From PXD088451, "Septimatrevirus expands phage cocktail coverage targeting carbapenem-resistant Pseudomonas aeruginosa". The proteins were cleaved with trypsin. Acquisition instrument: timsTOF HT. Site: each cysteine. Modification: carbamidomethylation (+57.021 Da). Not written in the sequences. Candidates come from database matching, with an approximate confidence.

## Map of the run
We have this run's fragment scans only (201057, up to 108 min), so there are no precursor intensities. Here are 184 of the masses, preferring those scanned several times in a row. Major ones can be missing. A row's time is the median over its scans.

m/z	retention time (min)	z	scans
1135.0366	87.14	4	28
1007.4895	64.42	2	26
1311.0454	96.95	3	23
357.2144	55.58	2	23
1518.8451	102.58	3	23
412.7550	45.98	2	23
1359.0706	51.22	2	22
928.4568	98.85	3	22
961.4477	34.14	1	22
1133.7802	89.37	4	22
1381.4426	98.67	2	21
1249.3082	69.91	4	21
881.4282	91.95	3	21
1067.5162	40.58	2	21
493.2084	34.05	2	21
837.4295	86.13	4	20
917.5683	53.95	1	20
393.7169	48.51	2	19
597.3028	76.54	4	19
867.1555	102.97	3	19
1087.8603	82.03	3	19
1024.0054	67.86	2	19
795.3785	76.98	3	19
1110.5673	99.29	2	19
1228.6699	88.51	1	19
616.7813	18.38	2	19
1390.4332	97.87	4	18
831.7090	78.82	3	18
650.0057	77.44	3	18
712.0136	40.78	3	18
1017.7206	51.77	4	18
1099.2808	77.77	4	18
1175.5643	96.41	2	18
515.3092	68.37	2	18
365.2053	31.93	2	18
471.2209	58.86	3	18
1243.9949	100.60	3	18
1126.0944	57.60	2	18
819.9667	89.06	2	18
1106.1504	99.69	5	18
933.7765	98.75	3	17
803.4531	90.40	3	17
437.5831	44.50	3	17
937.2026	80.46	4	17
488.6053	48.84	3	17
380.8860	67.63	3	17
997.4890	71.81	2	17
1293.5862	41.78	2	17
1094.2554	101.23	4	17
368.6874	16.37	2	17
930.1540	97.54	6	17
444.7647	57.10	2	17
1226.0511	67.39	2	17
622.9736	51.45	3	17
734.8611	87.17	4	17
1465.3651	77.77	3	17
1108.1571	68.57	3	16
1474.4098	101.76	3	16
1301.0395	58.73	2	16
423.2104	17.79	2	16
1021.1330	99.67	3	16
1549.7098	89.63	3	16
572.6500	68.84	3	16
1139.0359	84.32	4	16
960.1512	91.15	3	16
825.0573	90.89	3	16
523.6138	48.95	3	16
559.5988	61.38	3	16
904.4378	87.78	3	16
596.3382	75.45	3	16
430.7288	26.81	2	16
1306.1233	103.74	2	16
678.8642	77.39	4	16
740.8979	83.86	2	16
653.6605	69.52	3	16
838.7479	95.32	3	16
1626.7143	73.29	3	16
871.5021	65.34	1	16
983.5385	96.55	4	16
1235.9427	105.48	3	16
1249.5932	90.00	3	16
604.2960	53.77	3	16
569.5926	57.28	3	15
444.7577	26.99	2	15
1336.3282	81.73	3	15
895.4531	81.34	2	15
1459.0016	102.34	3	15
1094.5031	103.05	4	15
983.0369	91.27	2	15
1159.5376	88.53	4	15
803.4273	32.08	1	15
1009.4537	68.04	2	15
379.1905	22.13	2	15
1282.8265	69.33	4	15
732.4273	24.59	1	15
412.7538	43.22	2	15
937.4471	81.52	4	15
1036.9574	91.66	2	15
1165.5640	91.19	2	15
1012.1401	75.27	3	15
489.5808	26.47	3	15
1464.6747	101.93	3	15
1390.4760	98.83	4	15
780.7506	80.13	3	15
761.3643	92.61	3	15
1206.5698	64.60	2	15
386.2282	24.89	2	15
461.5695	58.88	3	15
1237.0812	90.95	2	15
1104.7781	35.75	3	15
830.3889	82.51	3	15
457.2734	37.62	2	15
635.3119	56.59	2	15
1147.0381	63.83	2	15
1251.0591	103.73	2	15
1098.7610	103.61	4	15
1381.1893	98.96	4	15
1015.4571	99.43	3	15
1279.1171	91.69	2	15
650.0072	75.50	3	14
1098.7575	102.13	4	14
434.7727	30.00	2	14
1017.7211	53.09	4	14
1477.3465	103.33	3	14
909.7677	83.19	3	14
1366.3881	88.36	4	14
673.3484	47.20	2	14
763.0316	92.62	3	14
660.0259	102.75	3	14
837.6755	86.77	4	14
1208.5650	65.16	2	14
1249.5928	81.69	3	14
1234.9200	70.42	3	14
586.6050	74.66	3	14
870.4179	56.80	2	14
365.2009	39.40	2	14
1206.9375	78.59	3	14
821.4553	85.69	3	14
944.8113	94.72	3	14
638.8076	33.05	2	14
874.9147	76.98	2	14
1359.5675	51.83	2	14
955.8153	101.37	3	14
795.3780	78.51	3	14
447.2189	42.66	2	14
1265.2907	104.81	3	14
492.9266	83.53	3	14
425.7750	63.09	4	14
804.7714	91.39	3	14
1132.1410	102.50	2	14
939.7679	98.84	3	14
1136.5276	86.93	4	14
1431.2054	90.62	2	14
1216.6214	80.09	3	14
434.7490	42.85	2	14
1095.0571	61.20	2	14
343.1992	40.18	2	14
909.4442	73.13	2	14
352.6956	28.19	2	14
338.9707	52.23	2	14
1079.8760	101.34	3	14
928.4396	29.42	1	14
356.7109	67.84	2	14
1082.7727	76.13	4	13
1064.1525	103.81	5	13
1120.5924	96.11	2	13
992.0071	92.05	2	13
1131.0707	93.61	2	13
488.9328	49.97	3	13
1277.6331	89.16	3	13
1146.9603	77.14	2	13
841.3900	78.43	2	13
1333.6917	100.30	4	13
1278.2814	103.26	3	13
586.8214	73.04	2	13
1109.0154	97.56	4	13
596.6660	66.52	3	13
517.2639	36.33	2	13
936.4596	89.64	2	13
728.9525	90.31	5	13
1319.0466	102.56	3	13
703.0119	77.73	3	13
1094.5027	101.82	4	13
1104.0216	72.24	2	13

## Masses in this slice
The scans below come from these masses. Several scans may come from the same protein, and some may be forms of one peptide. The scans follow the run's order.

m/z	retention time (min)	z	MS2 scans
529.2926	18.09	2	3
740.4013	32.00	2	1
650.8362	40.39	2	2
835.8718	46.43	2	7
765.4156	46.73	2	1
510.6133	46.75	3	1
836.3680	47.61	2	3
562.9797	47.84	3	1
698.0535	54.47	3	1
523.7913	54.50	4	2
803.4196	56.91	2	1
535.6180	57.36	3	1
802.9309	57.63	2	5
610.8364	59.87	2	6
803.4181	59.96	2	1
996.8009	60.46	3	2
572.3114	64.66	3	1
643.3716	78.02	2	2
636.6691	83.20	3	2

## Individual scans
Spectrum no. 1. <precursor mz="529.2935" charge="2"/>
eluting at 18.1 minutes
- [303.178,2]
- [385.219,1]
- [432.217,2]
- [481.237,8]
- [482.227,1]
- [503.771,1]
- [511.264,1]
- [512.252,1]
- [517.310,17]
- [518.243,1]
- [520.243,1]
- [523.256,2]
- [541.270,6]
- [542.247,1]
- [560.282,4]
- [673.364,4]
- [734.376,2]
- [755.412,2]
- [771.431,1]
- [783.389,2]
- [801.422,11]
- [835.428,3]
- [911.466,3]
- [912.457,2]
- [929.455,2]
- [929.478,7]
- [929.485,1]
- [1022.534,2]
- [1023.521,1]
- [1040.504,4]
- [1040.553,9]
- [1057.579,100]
Peptide call: KQQLQEQR (confidence 0.99)
Peak annotations: y2 (303.178) | y3 (432.217) | y4 (560.282) | y5 (673.364) | y6 (801.422) | y7 (929.478) | b3 (385.219) | b6 (755.412) | y7-H2O (911.466) | y7-NH3 (912.457) | precursor (1057.579)

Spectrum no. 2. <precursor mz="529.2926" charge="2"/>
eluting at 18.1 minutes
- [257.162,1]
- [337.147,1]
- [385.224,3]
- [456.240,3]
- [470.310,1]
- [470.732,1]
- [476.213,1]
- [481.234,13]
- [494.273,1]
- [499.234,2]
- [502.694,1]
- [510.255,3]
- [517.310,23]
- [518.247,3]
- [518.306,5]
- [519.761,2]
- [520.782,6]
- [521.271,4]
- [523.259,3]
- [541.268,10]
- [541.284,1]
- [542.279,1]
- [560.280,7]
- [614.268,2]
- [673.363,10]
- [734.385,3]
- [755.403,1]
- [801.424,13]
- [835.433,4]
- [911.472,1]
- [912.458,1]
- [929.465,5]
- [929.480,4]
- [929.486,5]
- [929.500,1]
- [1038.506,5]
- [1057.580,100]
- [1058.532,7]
The same precursor as scan 1 and at about the same time. Shared peaks include that scan's b3, b6, y4, y5, y6 and y7.
Peptide call: KQQLQEQR (confidence 0.98)
Peak annotations: y4 (560.280) | y5 (673.363) | y6 (801.424) | y7 (929.480) | b2 (257.162) | b3 (385.224) | b6 (755.403) | y7-H2O (911.472) | y7-NH3 (912.458) | y7-H2O++ (456.240) | precursor-NH3++ (520.782) | precursor (1057.580)

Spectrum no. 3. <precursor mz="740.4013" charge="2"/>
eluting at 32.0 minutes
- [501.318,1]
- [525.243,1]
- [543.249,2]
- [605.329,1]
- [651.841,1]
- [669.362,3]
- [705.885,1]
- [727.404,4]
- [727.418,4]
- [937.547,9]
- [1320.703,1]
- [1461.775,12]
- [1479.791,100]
Peptide call: AAQGNTPLPEKPTR (confidence 0.90)
Peak annotations: y4 (501.318) | y6 (727.404) | y8 (937.547) | y11++ (605.329) | y12++ (669.362) | b6 (543.249) | y12-NH3 (1320.703) | b6-H2O (525.243) | precursor (1479.791)

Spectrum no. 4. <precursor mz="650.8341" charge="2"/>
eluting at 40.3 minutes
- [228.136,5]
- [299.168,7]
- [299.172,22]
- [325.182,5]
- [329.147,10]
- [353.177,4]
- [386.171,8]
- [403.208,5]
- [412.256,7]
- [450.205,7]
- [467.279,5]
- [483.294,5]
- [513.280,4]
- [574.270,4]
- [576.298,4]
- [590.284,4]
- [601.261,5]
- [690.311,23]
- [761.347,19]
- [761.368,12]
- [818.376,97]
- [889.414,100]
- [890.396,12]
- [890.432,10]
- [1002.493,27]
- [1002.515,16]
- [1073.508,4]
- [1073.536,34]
Peptide call: NIAIAGAAESNNR (confidence 0.99)
Peak annotations: y3 (403.208) | y6 (690.311) | y8 (818.376) | y9 (889.414) | y10 (1002.493) | y11 (1073.536) | b2 (228.136) | b3 (299.172) | b4 (412.256) | b5 (483.294) | GAAE internal (329.147)

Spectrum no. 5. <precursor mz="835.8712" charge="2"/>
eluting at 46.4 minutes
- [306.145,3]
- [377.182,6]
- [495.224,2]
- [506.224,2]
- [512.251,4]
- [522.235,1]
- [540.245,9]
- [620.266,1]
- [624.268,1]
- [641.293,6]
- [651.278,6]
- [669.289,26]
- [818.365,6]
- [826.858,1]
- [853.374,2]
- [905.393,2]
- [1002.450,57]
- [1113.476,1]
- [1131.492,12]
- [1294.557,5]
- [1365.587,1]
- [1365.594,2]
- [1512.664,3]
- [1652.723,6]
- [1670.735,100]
Peptide call: TGFAYEPSPTSNEDR (confidence 0.99)
Peak annotations: y5 (620.266) | y7 (818.365) | y8 (905.393) | y9 (1002.450) | y10 (1131.492) | y11 (1294.557) | y12 (1365.594) | y13 (1512.664) | b3 (306.145) | b4 (377.182) | b5 (540.245) | b6 (669.289) | b8 (853.374) | y10-H2O (1113.476) | b5-H2O (522.235) | b6-H2O (651.278) | a5 (512.251) | a6 (641.293) | precursor-H2O++ (826.858) | precursor (1670.735)

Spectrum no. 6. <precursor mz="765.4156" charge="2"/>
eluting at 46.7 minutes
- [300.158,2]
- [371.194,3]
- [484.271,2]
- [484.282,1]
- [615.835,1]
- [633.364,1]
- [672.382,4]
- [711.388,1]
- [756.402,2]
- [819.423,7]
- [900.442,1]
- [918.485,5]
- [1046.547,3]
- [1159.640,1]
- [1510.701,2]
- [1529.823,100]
Peptide call: ADIALQVADKDAATK (confidence 0.99)
Peak annotations: y6 (633.364) | y8 (819.423) | y9 (918.485) | y10 (1046.547) | y11 (1159.640) | y12++ (615.835) | y13++ (672.382) | b3 (300.158) | b4 (371.194) | b5 (484.282) | precursor-H2O++ (756.402) | precursor (1529.823)

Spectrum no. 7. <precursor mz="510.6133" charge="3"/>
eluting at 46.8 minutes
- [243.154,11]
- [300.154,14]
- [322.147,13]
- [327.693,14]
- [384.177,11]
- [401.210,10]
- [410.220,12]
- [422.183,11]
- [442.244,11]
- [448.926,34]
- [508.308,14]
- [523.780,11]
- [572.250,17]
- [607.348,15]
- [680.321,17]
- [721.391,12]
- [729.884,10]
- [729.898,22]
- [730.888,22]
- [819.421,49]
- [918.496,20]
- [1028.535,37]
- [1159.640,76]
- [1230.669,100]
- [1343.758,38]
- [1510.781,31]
The same neutral mass as scan 6, at another charge and at about the same time. Shared peaks include scan 6's b3, y8, y9 and y11.
Peptide call: ADIALQVADKDAATK (confidence 0.99)
Peak annotations: y8 (819.421) | y8++ (410.220) | y9 (918.496) | y10++ (523.780) | y11 (1159.640) | y12 (1230.669) | y13 (1343.758) | y14++ (729.898) | b3 (300.154) | y8-H2O++ (401.210) | y10-H2O (1028.535) | y14-NH3++ (721.391)

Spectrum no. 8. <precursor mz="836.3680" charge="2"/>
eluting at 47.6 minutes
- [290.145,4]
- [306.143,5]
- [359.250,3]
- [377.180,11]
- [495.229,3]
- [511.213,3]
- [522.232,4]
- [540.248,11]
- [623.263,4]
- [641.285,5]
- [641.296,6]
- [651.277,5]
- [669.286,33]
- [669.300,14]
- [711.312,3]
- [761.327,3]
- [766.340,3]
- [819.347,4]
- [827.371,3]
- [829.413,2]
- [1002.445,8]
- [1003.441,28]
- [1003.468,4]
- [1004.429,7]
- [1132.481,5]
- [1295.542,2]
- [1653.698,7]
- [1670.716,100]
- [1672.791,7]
Relative to scan 5, the neutral mass is about 0.99 Da heavier. Recurring here: scan 5's b3, b4, b5 and b6. Shifted by that mass: that scan's y7 to 819.347, y9 to 1003.441, y10 to 1132.481, y11 to 1295.542.
Peptide call: TGFAYEPSPTSN[+0.9840]EDR (confidence 0.90)
Peak annotations: y2 (290.145) | y7 (819.347) | y9 (1003.441) | y10 (1132.481) | y11 (1295.542) | b3 (306.143) | b4 (377.180) | b5 (540.248) | b6 (669.286) | b7 (766.340) | b5-H2O (522.232) | b6-H2O (651.277) | a6 (641.296) | precursor-H2O++ (827.371)

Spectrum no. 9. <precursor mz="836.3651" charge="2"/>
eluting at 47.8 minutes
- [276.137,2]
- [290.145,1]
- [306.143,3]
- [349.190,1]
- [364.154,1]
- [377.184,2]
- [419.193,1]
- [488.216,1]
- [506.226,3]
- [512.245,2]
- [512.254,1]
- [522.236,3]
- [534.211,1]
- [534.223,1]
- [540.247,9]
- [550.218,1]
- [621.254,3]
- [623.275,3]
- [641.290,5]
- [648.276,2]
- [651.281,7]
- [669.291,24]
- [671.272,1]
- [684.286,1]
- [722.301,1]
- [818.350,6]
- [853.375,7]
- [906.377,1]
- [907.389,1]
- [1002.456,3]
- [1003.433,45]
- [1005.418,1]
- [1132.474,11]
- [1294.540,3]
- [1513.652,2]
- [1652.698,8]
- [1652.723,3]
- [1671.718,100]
The same precursor as scan 8 and at about the same time. The peaks in common include that scan's b3, b4, b5, b6, y2, y9 and y10.
Peptide call: TGFAYEPSPTSN[+0.9840]EDR (confidence 0.98)
Peak annotations: y2 (290.145) | y3 (419.193) | y4 (534.211) | y5 (621.254) | y6 (722.301) | y8 (906.377) | y9 (1003.433) | y10 (1132.474) | y11++ (648.276) | y13 (1513.652) | b3 (306.143) | b4 (377.184) | b5 (540.247) | b6 (669.291) | b8 (853.375) | b5-H2O (522.236) | b6-H2O (651.281) | a4 (349.190) | a5 (512.254) | precursor (1671.718) | GFA internal (276.137) | AYE internal (364.154)

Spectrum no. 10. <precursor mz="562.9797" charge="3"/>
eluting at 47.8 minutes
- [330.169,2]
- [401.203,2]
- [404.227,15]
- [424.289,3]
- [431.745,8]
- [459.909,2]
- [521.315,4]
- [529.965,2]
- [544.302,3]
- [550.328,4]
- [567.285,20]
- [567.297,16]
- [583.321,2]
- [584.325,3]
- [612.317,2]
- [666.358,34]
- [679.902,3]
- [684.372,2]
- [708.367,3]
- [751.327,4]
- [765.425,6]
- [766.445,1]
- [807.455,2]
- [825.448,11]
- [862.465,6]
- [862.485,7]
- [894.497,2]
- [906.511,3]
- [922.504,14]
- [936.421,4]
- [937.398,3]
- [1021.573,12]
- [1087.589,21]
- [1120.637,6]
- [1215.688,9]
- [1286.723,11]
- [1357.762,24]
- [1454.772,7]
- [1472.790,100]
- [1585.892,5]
Peptide call: TLDAAKPGAPVVYAGTR (confidence 0.99)
Peak annotations: y4 (404.227) | y5 (567.285) | y6 (666.358) | y7 (765.425) | y8 (862.485) | y8++ (431.745) | y11 (1087.589) | y11++ (544.302) | y12 (1215.688) | y13 (1286.723) | y14 (1357.762) | y15 (1472.790) | y16 (1585.892) | b3 (330.169) | b4 (401.203) | b9 (825.448) | b10 (922.504) | b11 (1021.573) | b12 (1120.637) | y15-H2O (1454.772)

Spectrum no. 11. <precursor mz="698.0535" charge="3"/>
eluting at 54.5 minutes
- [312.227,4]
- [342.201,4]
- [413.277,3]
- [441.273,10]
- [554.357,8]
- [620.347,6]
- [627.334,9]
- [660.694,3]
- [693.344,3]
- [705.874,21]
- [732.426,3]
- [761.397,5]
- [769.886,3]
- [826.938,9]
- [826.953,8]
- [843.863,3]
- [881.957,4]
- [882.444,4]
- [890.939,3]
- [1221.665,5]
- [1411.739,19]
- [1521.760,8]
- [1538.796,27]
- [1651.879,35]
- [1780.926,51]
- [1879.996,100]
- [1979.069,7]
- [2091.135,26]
Peptide call: LVVELQGDQQHLSEQLKK (confidence 0.90)
Peak annotations: y6 (732.426) | y12++ (705.874) | y13 (1538.796) | y14 (1651.879) | y15 (1780.926) | y16 (1879.996) | y16+++ (627.334) | y17 (1979.069) | b3 (312.227) | b4 (441.273) | b5 (554.357) | y10-NH3 (1221.665) | y13-NH3 (1521.760) | y13-NH3++ (761.397) | y15-H2O++ (881.957) | y15-NH3++ (882.444) | a4 (413.277) | VEL internal (342.201)

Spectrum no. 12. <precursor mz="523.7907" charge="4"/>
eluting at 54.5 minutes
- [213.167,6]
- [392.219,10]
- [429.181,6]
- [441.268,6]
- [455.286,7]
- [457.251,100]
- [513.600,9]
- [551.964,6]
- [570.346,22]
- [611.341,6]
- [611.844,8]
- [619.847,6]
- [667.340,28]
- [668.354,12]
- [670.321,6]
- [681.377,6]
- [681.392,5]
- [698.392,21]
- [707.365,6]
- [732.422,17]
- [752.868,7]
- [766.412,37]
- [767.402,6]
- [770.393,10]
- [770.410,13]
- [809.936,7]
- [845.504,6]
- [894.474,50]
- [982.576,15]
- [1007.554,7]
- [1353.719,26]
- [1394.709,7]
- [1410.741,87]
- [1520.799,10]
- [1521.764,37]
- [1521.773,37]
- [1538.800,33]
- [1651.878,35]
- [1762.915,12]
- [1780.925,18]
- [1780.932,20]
Same neutral mass as scan 11, at another charge and at about the same time. The peaks in common include scan 11's b4, y6, y13, y14 and y15.
Peptide call: LVVELQGDQQHLSEQLKK (confidence 0.99)
Peak annotations: y6 (732.422) | y7 (845.504) | y8 (982.576) | y10++ (619.847) | y11 (1353.719) | y12 (1410.741) | y13 (1538.800) | y13+++ (513.600) | y14 (1651.878) | y15 (1780.925) | b4 (441.268) | y10-NH3++ (611.341) | y11-H2O++ (668.354) | y13-H2O (1520.799) | y13-NH3 (1521.764) | y15-H2O (1762.915) | y10-NH3++ iso1 (611.844)

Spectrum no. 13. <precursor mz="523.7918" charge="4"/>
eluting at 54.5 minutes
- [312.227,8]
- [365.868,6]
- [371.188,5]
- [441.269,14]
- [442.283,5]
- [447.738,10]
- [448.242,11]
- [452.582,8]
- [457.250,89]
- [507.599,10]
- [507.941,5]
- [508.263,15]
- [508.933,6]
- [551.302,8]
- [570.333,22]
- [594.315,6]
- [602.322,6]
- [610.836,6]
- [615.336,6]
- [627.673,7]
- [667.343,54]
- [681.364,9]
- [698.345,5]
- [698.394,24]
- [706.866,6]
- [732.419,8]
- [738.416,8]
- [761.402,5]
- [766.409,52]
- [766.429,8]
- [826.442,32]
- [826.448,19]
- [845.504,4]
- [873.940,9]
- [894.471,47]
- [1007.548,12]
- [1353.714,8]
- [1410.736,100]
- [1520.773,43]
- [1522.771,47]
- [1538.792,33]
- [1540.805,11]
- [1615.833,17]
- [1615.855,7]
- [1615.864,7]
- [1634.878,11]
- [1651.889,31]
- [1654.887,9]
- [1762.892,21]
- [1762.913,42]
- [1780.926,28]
Same neutral mass as scan 11, in a different charge state and at about the same time. The peaks in common include scan 11's b3, b4, y6, y13, y14 and y15.
Peptide call: LVVELQGDQQHLSEQLKK (confidence 0.90)
Peak annotations: y6 (732.419) | y7 (845.504) | y11 (1353.714) | y12 (1410.736) | y13 (1538.792) | y14 (1651.889) | y14++ (826.442) | y14+++ (551.302) | y15 (1780.926) | y15+++ (594.315) | b3 (312.227) | b4 (441.269) | y10-H2O++ (610.836) | y13-H2O (1520.773) | y14-NH3 (1634.878) | y15-H2O (1762.913)

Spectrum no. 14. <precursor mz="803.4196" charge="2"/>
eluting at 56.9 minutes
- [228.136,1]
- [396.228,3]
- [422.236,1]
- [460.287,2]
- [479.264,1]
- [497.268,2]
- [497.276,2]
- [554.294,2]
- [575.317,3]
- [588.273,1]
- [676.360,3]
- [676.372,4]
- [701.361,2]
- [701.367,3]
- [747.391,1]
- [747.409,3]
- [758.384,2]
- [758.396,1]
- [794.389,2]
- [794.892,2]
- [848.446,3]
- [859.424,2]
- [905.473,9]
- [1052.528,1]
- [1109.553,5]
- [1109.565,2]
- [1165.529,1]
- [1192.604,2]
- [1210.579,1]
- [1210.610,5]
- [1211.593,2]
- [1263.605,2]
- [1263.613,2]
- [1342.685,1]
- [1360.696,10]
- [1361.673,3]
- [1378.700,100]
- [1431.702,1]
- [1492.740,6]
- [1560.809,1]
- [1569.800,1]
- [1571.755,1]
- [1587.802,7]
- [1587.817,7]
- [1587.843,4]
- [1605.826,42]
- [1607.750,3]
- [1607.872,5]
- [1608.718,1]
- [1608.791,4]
Peptide call: LNPATGFGTATN[+0.9840]ATLR (confidence 0.99)
Peak annotations: y4 (460.287) | y5 (575.317) | y6 (676.360) | y7 (747.391) | y8 (848.446) | y9 (905.473) | y10 (1052.528) | y11 (1109.553) | y12 (1210.610) | y14 (1378.700) | y15 (1492.740) | b2 (228.136) | b4 (396.228) | b5 (497.276) | b6 (554.294) | b7 (701.361) | b8 (758.384) | b9 (859.424) | b15 (1431.702) | y12-H2O (1192.604) | y13-H2O (1263.613) | y14-H2O (1360.696) | y14-NH3 (1361.673) | b5-H2O (479.264) | precursor-NH3++ (794.892) | precursor (1605.826)

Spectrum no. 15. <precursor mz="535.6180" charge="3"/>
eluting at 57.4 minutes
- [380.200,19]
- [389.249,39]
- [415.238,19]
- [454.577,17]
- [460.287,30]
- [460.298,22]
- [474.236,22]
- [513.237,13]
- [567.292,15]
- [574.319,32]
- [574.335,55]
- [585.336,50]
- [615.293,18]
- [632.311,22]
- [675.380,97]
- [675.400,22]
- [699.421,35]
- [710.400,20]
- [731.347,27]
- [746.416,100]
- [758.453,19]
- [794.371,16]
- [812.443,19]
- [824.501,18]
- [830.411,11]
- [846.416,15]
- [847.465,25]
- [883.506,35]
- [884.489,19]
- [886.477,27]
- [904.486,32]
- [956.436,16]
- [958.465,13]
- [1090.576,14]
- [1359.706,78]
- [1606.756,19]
Against scan 14, this peptide measures about 0.99 Da lighter. The peaks in common include scan 14's y4. Moved by the same mass: scan 14's y5 to 574.335, y6 to 675.380, y7 to 746.416, y8 to 847.465, y9 to 904.486.
Peptide call: LNPATGFGTATNATLR (confidence 0.90)
Peak annotations: y3 (389.249) | y4 (460.287) | y5 (574.335) | y6 (675.380) | y7 (746.416) | y8 (847.465) | y9 (904.486) | y9-H2O (886.477) | y11-H2O (1090.576) | y14-H2O (1359.706) | PATGF internal (474.236)

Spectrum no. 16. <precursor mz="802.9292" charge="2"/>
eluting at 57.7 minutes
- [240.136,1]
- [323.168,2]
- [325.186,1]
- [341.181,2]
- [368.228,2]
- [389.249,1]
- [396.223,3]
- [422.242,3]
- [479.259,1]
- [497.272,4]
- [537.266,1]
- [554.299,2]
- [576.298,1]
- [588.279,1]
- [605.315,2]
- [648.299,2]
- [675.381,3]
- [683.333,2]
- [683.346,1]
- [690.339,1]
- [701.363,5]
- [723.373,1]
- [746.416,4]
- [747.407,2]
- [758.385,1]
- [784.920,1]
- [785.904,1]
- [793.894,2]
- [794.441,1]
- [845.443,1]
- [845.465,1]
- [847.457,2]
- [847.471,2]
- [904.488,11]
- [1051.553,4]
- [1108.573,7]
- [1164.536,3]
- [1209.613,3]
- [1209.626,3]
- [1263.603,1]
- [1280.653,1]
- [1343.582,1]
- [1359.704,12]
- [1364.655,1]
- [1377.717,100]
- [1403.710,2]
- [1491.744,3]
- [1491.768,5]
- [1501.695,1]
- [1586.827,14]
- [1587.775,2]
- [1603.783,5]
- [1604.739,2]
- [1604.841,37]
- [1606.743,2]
Same neutral mass as scan 15, at another charge and at about the same time. Shared peaks include scan 15's y3, y6, y7, y8 and y9.
Peptide call: LNPATGFGTATNATLR (confidence 0.99)
Peak annotations: y3 (389.249) | y6 (675.381) | y7 (746.416) | y8 (847.457) | y9 (904.488) | y10 (1051.553) | y11 (1108.573) | y12 (1209.626) | y12++ (605.315) | y13 (1280.653) | y14 (1377.717) | y15 (1491.744) | b3 (325.186) | b4 (396.223) | b5 (497.272) | b6 (554.299) | b7 (701.363) | b8 (758.385) | y14-H2O (1359.704) | b5-H2O (479.259) | b6-NH3 (537.266) | b7-H2O (683.346) | a4 (368.228) | precursor (1604.841)

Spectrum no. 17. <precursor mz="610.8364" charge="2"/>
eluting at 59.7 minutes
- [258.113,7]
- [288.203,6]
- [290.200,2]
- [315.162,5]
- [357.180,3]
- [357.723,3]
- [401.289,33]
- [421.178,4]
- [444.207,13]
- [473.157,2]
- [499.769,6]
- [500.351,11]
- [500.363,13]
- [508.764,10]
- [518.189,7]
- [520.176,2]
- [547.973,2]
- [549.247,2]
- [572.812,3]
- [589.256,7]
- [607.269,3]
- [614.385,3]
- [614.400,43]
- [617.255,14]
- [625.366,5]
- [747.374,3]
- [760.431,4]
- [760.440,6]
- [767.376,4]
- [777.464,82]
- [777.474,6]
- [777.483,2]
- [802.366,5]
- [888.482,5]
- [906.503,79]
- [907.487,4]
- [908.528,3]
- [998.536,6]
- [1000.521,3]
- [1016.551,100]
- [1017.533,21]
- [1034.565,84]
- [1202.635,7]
Peptide call: SVQEYNVLLR (confidence 0.99)
Peak annotations: y2 (288.203) | y3 (401.289) | y4 (500.351) | y5 (614.400) | y6 (777.464) | y7 (906.503) | y8 (1034.565) | b3 (315.162) | b4 (444.207) | b5 (607.269) | y6-NH3 (760.440) | y7-H2O (888.482) | y8-H2O (1016.551) | y8-NH3 (1017.533) | b5-H2O (589.256) | b7-H2O (802.366)

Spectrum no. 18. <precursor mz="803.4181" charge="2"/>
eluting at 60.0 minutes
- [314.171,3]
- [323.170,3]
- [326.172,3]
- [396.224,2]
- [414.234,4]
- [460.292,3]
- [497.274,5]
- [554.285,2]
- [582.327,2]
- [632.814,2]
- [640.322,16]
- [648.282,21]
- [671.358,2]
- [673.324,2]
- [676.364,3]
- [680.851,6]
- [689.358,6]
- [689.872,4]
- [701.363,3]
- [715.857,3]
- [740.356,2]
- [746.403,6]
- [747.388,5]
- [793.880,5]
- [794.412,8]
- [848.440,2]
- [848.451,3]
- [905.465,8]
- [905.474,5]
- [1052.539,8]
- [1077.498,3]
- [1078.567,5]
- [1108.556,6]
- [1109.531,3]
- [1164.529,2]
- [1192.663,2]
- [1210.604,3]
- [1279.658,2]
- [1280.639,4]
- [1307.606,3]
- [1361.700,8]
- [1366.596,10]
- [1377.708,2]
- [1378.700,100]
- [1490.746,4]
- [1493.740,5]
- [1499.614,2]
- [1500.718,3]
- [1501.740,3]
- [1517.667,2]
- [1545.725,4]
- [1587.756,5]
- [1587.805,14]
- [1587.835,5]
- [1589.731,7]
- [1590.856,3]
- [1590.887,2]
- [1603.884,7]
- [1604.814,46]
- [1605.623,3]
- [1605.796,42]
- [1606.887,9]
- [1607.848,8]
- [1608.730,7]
Same precursor as scan 14, but 3 min later. Shared peaks include scan 14's y4, y6, y7, y8, y9, y10, y12 and y14.
Peptide call: LNPATGFGTATN[+0.9840]ATLR (confidence 0.95)
Peak annotations: y4 (460.292) | y6 (676.364) | y7 (747.388) | y8 (848.451) | y9 (905.465) | y10 (1052.539) | y12 (1210.604) | y14 (1378.700) | b4 (396.224) | b5 (497.274) | b6 (554.285) | b7 (701.363) | y13-NH3++ (632.814) | y14-H2O++ (680.851) | precursor-H2O++ (794.412)

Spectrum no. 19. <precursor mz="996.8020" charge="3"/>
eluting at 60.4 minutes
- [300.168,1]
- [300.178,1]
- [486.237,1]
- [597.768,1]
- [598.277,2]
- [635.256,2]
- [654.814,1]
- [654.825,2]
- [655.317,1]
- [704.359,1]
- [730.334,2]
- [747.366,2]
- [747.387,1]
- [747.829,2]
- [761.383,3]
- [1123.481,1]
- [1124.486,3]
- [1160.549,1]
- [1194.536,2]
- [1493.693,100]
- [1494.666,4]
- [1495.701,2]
Peptide call: no peptide assigned

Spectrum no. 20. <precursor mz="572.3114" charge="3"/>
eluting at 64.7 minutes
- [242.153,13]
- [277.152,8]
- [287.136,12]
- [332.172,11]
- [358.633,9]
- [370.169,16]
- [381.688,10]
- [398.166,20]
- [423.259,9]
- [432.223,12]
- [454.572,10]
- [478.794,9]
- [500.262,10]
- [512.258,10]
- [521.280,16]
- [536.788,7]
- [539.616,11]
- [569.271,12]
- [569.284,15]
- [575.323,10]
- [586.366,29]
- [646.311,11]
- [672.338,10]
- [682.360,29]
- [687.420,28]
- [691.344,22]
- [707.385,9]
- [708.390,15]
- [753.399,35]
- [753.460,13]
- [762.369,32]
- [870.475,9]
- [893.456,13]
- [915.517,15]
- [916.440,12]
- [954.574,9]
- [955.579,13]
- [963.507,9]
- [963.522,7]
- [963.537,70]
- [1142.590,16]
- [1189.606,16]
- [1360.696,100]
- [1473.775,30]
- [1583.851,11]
Peptide call: LQLPDGQPLALHAEGR (confidence 0.90)
Peak annotations: y4 (432.223) | y5 (569.284) | y6 (682.360) | y7 (753.399) | y9 (963.537) | y13 (1360.696) | y14 (1473.775) | b2 (242.153) | y13-NH3++ (672.338) | y15-H2O (1583.851) | PDGQ internal (398.166)

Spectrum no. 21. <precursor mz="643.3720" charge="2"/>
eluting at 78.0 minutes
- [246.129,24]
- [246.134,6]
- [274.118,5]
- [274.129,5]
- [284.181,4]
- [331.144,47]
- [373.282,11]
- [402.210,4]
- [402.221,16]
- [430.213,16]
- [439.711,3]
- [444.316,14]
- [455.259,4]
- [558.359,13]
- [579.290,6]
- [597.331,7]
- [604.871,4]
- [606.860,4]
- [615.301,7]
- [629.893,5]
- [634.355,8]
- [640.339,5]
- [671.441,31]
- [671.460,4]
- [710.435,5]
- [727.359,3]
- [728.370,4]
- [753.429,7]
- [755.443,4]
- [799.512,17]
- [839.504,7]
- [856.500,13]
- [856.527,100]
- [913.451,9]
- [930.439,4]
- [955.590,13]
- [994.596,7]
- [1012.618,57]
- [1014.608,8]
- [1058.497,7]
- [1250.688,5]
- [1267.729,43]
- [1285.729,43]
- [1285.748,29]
Peptide call: CLGVGQLNALLK (confidence 0.99)
Peak annotations: y3 (373.282) | y4 (444.316) | y5 (558.359) | y6 (671.441) | y7 (799.512) | y8 (856.527) | y9 (955.590) | y10 (1012.618) | b2 (274.118) | b3 (331.144) | b4 (430.213) | b6 (615.301) | b7 (728.370) | b9 (913.451) | y8-NH3 (839.504) | a2 (246.129) | precursor-H2O++ (634.355) | precursor (1285.729)

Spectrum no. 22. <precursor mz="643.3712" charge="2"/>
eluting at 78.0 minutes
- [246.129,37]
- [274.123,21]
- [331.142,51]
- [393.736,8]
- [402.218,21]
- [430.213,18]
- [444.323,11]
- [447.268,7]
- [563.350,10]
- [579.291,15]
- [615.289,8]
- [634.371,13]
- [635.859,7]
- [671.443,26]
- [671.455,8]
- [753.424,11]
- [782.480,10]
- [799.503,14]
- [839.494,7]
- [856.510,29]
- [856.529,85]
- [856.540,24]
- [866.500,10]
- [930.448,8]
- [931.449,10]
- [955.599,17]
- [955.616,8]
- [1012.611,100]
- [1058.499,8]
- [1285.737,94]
The same precursor as scan 21 and at about the same time. Shared peaks include scan 21's b4, b6, y4, y6, y7, y8, y9 and y10.
Peptide call: CLGVGQLNALLK (confidence 0.99)
Peak annotations: y4 (444.323) | y6 (671.443) | y7 (799.503) | y8 (856.529) | y9 (955.599) | y10 (1012.611) | y11++ (563.350) | b2 (274.123) | b3 (331.142) | b4 (430.213) | b6 (615.289) | y7-NH3 (782.480) | y8-NH3 (839.494) | a2 (246.129) | a4 (402.218) | precursor-H2O++ (634.371) | precursor (1285.737)

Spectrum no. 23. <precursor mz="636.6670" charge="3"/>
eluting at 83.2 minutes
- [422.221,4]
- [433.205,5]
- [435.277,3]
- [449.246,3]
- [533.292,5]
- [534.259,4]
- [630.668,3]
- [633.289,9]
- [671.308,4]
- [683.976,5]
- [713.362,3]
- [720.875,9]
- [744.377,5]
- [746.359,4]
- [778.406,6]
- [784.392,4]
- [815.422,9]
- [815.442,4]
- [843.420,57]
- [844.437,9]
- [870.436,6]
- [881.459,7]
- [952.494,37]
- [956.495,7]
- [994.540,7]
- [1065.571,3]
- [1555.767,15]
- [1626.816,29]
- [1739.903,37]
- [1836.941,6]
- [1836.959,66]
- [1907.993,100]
Peptide call: APLADYLAHLPLAEEER (confidence 0.99)
Peak annotations: y3 (433.205) | y5 (633.289) | y6 (746.359) | y7 (843.420) | y7++ (422.221) | y8 (956.495) | y12++ (720.875) | y13 (1555.767) | y13++ (778.406) | y14 (1626.816) | y15 (1739.903) | y15++ (870.436) | y16 (1836.941) | b8 (815.422) | b9 (952.494) | b10 (1065.571) | b10++ (533.292) | precursor-H2O+++ (630.668) | precursor (1907.993)

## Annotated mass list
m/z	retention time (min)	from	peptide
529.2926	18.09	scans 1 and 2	KQQLQEQR
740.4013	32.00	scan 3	AAQGNTPLPEKPTR
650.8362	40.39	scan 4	NIAIAGAAESNNR
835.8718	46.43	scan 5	TGFAYEPSPTSNEDR
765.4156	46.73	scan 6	ADIALQVADKDAATK
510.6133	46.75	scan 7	ADIALQVADKDAATK
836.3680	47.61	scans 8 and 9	TGFAYEPSPTSN[+0.9840]EDR
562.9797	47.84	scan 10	TLDAAKPGAPVVYAGTR
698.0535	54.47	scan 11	LVVELQGDQQHLSEQLKK
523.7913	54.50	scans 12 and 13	LVVELQGDQQHLSEQLKK
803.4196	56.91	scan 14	LNPATGFGTATN[+0.9840]ATLR
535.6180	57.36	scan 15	LNPATGFGTATNATLR
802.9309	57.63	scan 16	LNPATGFGTATNATLR
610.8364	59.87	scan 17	SVQEYNVLLR
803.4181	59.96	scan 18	LNPATGFGTATN[+0.9840]ATLR
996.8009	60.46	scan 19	unassigned
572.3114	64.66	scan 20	LQLPDGQPLALHAEGR
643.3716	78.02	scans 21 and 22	CLGVGQLNALLK
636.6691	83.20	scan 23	APLADYLAHLPLAEEER